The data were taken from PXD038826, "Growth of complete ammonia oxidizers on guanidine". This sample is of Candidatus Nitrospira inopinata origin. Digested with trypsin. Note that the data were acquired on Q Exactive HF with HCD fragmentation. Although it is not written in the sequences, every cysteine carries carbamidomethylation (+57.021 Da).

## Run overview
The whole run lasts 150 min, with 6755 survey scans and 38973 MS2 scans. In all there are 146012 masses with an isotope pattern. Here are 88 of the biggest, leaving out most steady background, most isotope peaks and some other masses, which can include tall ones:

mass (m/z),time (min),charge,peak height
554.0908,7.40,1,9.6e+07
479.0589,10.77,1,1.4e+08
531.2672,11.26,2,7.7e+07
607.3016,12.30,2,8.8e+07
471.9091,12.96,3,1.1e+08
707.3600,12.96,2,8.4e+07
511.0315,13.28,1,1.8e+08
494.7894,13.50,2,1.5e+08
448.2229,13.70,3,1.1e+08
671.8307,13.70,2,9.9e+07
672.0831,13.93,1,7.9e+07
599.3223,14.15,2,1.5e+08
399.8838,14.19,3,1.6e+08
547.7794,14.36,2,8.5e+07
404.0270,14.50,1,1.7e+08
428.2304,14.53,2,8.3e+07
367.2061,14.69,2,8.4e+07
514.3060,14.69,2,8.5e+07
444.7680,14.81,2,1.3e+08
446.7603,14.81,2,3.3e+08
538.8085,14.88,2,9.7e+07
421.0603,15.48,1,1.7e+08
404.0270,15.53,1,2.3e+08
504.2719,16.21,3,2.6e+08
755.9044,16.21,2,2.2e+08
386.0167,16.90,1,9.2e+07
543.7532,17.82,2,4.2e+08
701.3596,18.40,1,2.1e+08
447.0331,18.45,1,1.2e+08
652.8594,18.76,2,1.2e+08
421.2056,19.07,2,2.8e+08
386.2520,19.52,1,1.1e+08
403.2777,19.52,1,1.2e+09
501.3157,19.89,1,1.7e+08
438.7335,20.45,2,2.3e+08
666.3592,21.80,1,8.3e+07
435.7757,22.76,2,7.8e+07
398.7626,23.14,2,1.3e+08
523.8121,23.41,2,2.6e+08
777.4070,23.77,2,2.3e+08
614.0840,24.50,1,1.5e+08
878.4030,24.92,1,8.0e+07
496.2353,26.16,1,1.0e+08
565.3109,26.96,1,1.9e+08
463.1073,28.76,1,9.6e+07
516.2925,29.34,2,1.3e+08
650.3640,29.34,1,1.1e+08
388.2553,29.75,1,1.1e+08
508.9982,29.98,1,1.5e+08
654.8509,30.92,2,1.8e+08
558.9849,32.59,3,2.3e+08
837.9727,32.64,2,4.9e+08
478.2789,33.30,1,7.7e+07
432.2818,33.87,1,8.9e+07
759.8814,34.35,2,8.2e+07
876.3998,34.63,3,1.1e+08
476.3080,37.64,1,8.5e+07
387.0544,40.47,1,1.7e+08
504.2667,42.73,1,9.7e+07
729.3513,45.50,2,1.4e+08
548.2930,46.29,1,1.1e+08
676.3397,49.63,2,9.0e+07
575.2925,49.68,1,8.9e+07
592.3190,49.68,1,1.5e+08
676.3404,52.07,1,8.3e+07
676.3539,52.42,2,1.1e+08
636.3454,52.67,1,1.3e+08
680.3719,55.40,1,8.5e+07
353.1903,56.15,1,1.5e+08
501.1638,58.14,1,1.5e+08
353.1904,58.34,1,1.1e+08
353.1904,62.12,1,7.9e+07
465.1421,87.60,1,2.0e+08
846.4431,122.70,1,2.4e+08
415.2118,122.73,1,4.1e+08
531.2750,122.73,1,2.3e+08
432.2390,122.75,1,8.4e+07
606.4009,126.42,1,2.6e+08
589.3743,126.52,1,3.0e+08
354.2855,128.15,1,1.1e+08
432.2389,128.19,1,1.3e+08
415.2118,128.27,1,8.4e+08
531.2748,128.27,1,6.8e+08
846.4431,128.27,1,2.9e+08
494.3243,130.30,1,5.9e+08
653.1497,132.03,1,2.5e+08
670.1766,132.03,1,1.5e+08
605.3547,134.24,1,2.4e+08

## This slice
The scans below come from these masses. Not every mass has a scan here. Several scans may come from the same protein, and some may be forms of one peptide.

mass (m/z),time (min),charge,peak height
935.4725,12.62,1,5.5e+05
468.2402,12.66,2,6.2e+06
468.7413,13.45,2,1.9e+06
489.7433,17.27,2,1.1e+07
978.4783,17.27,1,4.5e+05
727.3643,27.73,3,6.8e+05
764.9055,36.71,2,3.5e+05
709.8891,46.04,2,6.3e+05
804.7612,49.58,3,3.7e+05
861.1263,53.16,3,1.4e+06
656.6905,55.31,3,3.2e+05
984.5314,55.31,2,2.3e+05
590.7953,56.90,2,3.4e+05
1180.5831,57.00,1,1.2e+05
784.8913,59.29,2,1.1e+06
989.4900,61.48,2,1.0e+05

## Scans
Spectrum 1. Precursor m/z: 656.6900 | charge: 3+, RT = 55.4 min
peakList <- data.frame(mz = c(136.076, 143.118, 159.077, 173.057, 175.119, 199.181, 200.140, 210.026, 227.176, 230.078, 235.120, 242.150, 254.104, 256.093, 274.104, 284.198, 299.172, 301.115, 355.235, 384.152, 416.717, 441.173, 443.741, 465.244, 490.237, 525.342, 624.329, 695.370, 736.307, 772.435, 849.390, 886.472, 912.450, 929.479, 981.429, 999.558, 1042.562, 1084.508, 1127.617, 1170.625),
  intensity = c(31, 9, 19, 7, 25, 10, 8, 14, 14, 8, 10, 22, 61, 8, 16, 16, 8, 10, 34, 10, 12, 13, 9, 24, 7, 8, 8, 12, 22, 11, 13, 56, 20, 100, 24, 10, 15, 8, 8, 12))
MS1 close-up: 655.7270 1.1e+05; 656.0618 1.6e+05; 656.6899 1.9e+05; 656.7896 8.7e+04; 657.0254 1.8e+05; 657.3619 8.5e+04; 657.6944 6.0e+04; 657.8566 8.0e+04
Labelled peaks:
y1 +R: 175.12
y4 +FMK(carb): 624.33
y5 +A: 695.37
y6 2+ +H: 416.72
y7 +P: 929.48
y7 2+: 465.24
y8 +I: 1042.56
y9 +Q: 1170.63
b2 +TG: 159.08
b3 +D: 274.10
y7-NH3: 912.45
b3-H2O: 256.09
b5-H2O: 384.15
b6-H2O: 441.17
internal-GD: 173.06
internal-IL-CO: 199.18
internal-IL: 227.18
internal-GDG: 230.08
internal-PH: 235.12
internal-LQ: 242.15
internal-GIL: 284.20
internal-GAGI: 299.17
internal-GDGA: 301.12
internal-LLQ: 355.24
Possible sequences:
1. TGDGAGILLQIPHAFMK(carb)R [good]

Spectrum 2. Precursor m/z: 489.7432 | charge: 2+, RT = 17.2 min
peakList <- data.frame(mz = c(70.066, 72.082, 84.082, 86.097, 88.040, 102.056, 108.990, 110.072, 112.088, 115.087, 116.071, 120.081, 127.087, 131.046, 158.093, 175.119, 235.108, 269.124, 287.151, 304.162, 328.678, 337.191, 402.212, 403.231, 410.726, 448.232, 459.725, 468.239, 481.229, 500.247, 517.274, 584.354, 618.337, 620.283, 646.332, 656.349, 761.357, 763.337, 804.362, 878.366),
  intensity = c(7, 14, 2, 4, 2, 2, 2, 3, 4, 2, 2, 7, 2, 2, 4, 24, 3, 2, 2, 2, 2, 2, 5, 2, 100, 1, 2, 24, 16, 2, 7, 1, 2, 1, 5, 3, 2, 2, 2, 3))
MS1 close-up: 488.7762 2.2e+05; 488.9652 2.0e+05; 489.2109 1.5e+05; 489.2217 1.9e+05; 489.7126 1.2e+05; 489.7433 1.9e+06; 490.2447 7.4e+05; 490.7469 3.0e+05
Labelled peaks:
y1 +R: 175.12
y2 +E: 304.16
y3 +V: 403.23
y4 +N: 517.27
y5 2+ +R: 337.19
y6 2+ +F: 410.73
b6: 804.36
y1-NH3: 158.09
y4-NH3: 500.25
y5-NH3: 656.35
y5-NH3 2+: 328.68
y6-NH3 2+: 402.21
a1: 131.05
prec-NH3 2+: 481.23
imm(V): 72.08
imm(D): 88.04
imm(E): 102.06
imm(R-NH3): 112.09
imm(F): 120.08
Possible sequences:
1. (carb)-DFRNVER [good]

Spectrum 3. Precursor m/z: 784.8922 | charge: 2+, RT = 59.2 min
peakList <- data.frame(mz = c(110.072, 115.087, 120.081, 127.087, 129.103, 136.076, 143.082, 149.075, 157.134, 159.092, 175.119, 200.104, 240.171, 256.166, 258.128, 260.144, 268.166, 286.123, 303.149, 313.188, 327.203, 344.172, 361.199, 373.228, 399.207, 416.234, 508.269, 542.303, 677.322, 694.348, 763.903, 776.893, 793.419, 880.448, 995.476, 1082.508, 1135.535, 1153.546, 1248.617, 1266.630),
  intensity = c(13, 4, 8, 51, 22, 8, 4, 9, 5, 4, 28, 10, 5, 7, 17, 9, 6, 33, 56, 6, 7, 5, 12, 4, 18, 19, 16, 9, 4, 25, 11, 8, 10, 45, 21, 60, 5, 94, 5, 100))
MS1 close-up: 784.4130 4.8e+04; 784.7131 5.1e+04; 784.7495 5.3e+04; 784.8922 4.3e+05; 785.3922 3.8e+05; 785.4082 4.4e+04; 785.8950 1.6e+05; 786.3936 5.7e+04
Labelled peaks:
y1 +R: 175.12
y2 +W: 361.20
y3 +F: 508.27
y4 +W: 694.35
y5 +V: 793.42
y6 +S: 880.45
y7 +D: 995.48
y8 +S: 1082.51
y9 +A: 1153.55
y10 +L: 1266.63
b2 +MK(carb): 303.15
b3 +L: 416.23
y2-NH3: 344.17
y4-NH3: 677.32
y9-H2O: 1135.54
y10-H2O: 1248.62
b2-NH3: 286.12
b3-NH3: 399.21
imm(F): 120.08
imm(W): 159.09
Possible sequences:
1. MK(carb)LASDSVWFWR [fair]
2. (carb)-MKLASDSVWFWR [speculative]
These differ only in where the modification sits.

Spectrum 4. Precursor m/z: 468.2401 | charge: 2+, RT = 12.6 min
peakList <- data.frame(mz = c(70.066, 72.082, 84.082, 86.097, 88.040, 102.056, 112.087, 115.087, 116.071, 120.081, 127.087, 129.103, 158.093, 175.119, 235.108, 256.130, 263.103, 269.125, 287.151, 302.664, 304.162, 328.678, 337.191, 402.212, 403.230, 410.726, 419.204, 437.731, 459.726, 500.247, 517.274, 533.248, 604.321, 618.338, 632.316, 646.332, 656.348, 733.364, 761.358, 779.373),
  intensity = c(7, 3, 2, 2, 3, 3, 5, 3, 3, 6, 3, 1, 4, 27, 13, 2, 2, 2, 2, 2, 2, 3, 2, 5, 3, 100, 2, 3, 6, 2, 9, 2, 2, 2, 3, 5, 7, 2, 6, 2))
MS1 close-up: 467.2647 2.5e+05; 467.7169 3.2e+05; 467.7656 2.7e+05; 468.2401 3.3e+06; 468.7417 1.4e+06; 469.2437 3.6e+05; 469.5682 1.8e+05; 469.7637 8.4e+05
Against scan 2, this peptide measures about 43.01 Da lighter. The peaks in common include that scan's y1, y2, y3, y4, y5 2+ and y6 2+. Moved by the same mass: scan 2's b6 to 761.36.
Labelled peaks:
y1 +R: 175.12
y2 +E: 304.16
y3 +V: 403.23
y4 +N: 517.27
y5 2+ +R: 337.19
y6 2+ +F: 410.73
b2 +DF: 263.10
b3 +R: 419.20
b4 +N: 533.25
b5 +V: 632.32
b6 +E: 761.36
y1-NH3: 158.09
y4-NH3: 500.25
y5-NH3: 656.35
y5-NH3 2+: 328.68
y6-NH3 2+: 402.21
a1: 88.04
a2: 235.11
a5: 604.32
a6: 733.36
prec-NH3 2+: 459.73
imm(V): 72.08
imm(E): 102.06
imm(R-NH3): 112.09
imm(F): 120.08
Possible sequences:
1. DFRNVER [firm]

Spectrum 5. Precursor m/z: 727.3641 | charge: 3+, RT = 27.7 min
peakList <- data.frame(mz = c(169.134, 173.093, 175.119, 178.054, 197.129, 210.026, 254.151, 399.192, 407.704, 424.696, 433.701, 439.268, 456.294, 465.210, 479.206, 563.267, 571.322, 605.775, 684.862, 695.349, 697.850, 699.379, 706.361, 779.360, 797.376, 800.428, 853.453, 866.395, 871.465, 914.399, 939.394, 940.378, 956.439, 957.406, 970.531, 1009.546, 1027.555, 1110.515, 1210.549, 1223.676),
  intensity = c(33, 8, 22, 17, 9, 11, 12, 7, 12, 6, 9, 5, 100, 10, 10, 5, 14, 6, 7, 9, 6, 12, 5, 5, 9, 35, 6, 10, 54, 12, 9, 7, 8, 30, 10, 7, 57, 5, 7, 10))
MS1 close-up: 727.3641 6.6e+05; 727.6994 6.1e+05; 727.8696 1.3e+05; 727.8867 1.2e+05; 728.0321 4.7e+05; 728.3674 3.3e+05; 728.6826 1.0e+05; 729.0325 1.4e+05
Labelled peaks:
y1 +R: 175.12
y4 +PAL: 456.29
y5 +D: 571.32
y6 +Q: 699.38
y7 +T: 800.43
y8 +A: 871.47
y9 +V: 970.53
y10 +G: 1027.56
y12 +PV: 1223.68
b6: 797.38
b6 2+: 399.19
b7 +C: 957.41
b7 2+: 479.21
b10 +PVG: 1210.55
b10 2+: 605.78
y4-NH3: 439.27
y8-H2O: 853.45
y10-H2O: 1009.55
b6-H2O: 779.36
b7-H2O: 939.39
b7-NH3: 940.38
internal-PV-CO: 169.13
internal-AT: 173.09
internal-PV: 197.13
internal-PVG: 254.15
Possible sequences:
1. K(carb)CHLNTCPVGVATQDPALR [fair]
2. (carb)-KCHLNTCPVGVATQDPALR [speculative]
These differ only in where the modification sits.

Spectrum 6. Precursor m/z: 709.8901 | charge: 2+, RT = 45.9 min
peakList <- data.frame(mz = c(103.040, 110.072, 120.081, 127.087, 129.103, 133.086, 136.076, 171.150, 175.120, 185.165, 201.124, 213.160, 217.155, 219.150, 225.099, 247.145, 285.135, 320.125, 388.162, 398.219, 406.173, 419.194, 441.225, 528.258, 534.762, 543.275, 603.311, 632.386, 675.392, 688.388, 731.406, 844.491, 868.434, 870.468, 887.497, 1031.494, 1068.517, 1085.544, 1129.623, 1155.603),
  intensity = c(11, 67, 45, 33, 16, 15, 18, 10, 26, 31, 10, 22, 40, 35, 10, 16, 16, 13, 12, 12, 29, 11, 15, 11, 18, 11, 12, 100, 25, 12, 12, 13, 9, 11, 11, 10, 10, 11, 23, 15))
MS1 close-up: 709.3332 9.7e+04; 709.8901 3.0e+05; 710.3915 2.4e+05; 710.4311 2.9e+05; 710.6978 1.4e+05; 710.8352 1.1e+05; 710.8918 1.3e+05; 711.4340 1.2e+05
Labelled peaks: nothing assigned
Possible sequences: unidentified

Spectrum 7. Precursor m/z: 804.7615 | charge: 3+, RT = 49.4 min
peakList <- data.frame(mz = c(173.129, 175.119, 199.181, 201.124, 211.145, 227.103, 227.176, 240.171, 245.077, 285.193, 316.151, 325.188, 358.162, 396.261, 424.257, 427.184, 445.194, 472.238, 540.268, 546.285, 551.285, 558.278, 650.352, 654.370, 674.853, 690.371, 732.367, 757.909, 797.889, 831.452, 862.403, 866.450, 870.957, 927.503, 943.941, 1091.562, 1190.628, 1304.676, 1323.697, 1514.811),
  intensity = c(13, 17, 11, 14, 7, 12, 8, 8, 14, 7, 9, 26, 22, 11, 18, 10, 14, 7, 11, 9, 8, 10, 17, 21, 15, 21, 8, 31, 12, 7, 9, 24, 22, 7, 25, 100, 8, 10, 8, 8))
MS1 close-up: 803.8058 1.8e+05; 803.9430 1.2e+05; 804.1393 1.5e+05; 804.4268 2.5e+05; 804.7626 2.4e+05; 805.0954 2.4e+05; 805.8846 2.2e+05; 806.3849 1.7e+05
Labelled peaks:
y1 +R: 175.12
y5: 654.37
y7 +PD: 866.45
y9 +PQ: 1091.56
y9 2+: 546.29
y10 +V: 1190.63
y11 +N: 1304.68
y13 +PL: 1514.81
y13 2+: 757.91
y15 2+ +PE: 870.96
y16 2+ +L: 927.50
b2 +IS: 201.12
b5 +LDE: 558.28
b5-H2O: 540.27
a2: 173.13
internal-LP: 211.15
internal-PE: 227.10
internal-DE: 245.08
internal-SLD: 316.15
internal-PLN: 325.19
internal-LDE: 358.16
internal-PLNV: 424.26
internal-SLDE: 445.19
internal-PEPLN: 551.29
internal-PEPLNV: 650.35
Possible sequences:
1. ISLDELPEPLNVPQPDHQTLR at M+1 [firm]

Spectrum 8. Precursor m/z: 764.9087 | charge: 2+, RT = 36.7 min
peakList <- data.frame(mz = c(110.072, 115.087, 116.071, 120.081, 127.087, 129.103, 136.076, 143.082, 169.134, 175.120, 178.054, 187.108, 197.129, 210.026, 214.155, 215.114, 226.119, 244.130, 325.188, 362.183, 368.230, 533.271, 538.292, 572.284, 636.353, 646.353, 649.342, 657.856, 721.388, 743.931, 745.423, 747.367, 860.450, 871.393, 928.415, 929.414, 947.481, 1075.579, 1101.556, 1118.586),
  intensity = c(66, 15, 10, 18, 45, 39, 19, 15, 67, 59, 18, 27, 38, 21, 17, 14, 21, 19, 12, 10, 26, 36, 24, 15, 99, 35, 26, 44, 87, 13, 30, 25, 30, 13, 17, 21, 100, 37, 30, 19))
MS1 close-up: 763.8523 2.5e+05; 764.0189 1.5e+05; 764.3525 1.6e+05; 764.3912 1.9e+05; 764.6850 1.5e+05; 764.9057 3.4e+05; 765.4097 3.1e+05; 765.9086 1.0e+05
Labelled peaks:
y1 +R: 175.12
y5: 533.27
y6 +I: 646.35
y7 +V: 745.42
y8 +D: 860.45
y9 +S: 947.48
y10 +K(carb): 1118.59
y12 2+ +PV: 657.86
y10-NH3: 1101.56
y12-NH3 2+: 649.34
a2: 187.11
internal-PVK(carb): 368.23
Possible sequences:
1. DVPVK(carb)SDVIGETAR [speculative]
2. (carb)-DVPVKSDVIGETAR [speculative]
These differ only in where the modification sits.

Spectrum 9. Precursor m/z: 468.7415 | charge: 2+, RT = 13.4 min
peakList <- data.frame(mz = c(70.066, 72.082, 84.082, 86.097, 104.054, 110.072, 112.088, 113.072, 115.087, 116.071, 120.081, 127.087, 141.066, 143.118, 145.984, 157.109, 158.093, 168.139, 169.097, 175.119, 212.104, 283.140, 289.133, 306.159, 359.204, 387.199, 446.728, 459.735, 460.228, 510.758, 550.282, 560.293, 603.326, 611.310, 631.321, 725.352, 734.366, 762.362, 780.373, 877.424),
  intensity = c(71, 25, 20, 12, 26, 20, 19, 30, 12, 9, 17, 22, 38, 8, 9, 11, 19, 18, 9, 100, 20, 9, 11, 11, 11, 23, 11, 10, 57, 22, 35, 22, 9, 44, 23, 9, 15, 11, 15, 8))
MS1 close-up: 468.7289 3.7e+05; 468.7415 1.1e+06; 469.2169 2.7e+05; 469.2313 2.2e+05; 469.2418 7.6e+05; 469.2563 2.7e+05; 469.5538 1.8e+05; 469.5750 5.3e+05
Labelled peaks:
y1 +R: 175.12
y2 +M: 306.16
y4 +PF: 550.28
y6 +TE: 780.37
b3 +RTE: 387.20
b5 +PF: 631.32
b6 +M: 762.36
y1-H2O: 157.11
y1-NH3: 158.09
y2-NH3: 289.13
a3: 359.20
a5: 603.33
a6: 734.37
prec-H2O 2+: 459.74
prec-NH3 2+: 460.23
imm(P): 70.07
imm(M): 104.05
imm(R-NH3): 112.09
imm(F): 120.08
Possible sequences:
1. RTEPFMR [good]

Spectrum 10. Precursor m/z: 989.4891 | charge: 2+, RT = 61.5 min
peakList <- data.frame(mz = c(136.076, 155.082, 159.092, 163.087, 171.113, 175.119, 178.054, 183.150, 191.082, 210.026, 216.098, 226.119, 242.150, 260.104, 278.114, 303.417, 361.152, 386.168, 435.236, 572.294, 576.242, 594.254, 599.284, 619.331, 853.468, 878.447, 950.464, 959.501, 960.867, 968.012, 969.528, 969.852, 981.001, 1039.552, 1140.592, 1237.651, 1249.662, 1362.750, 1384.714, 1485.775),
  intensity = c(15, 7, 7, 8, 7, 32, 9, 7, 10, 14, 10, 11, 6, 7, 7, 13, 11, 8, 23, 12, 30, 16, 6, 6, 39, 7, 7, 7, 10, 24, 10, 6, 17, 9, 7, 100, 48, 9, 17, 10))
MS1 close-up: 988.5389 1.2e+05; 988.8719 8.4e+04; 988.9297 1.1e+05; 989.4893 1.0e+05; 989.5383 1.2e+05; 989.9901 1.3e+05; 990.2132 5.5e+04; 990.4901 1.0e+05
Labelled peaks:
y1 +R: 175.12
y3 +PY: 435.24
y4 +H: 572.29
y7 +PLA: 853.47
y8 +W: 1039.55
y9 +T: 1140.59
y10 +P: 1237.65
y10 2+: 619.33
y11 +F: 1384.71
y12 +T: 1485.78
b1 +(carb)-F: 191.08
b2 +S: 278.11
b5 +TNT: 594.25
b2-H2O: 260.10
b3-H2O: 361.15
b5-H2O: 576.24
a1: 163.09
internal-TN: 216.10
imm(Y): 136.08
imm(W): 159.09
Possible sequences:
1. (carb)-FSTNTFPTWPLAHPYR [good]

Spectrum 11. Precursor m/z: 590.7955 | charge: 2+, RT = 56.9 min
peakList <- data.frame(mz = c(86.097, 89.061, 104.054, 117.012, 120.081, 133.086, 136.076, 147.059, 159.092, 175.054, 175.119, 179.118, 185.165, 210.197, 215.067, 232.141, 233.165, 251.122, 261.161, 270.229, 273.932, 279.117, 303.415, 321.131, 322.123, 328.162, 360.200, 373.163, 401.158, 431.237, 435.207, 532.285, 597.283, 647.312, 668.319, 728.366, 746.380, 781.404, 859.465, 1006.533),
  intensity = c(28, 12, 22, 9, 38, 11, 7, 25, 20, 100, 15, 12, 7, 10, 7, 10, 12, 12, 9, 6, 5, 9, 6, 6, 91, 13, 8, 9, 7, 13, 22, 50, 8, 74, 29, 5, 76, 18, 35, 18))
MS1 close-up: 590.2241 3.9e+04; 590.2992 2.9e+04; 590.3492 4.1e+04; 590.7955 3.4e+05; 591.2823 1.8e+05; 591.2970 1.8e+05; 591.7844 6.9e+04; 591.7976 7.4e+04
Labelled peaks:
y1 +R: 175.12
y2 +G: 232.14
y3 +Q: 360.20
y4 +A: 431.24
y5 +T: 532.29
y6 +D: 647.31
y7 +V: 746.38
y8 +L: 859.47
y9 +F: 1006.53
b1 +(carb)-M: 175.05
b2 +F: 322.12
b3 +L: 435.21
y7-H2O: 728.37
a1: 147.06
internal-FL-CO: 233.17
internal-FL: 261.16
imm(L/I): 86.10
imm(M): 104.05
imm(F): 120.08
Possible sequences:
1. (carb)-MFLVDTAQGR [good]

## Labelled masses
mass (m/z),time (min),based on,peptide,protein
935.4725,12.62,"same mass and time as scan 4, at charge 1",DFRNVER,Putative Cytochrome c (A0A0S4KQ50)
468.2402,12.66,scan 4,DFRNVER,Putative Cytochrome c (A0A0S4KQ50)
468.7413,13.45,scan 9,RTEPFMR,gltB
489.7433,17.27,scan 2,(carb)-DFRNVER,Putative Cytochrome c (A0A0S4KQ50)
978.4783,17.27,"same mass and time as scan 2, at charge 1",(carb)-DFRNVER,Putative Cytochrome c (A0A0S4KQ50)
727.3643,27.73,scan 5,K(carb)CHLNTCPVGVATQDPALR (site uncertain),gltB
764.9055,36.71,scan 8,DVPVK(carb)SDVIGETAR (only a guess),"gltB, if the peptide is right"
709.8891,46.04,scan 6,unknown,-
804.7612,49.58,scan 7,ISLDELPEPLNVPQPDHQTLR at M+1,gltB
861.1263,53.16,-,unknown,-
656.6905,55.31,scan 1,TGDGAGILLQIPHAFMK(carb)R,gltB
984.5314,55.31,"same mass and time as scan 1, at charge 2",TGDGAGILLQIPHAFMK(carb)R,gltB
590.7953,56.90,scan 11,(carb)-MFLVDTAQGR,gltB
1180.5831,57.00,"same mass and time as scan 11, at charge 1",(carb)-MFLVDTAQGR,gltB
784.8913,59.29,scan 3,MK(carb)LASDSVWFWR (site uncertain),Putative Cytochrome c (A0A0S4KQ50)
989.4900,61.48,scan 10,(carb)-FSTNTFPTWPLAHPYR,gltB

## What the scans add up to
- Scans 1, 5, 7, 9, 10 and 11: 6 peptides of Glutamate synthase [NADPH] large chain (gltB, A0A0S4KWY8, Candidatus Nitrospira). These scans cover residues 61-78, 144-150, 234-249, 413-422, 448-468 and 1133-1151 of its 1505 residues. Scan 8 may belong here too.
- Scans 2, 3 and 4: 2 peptides of Putative Cytochrome c (NITINOP_1588, A0A0S4KQ50, Candidatus Nitrospira). These scans cover residues 91-109 of its 169 residues.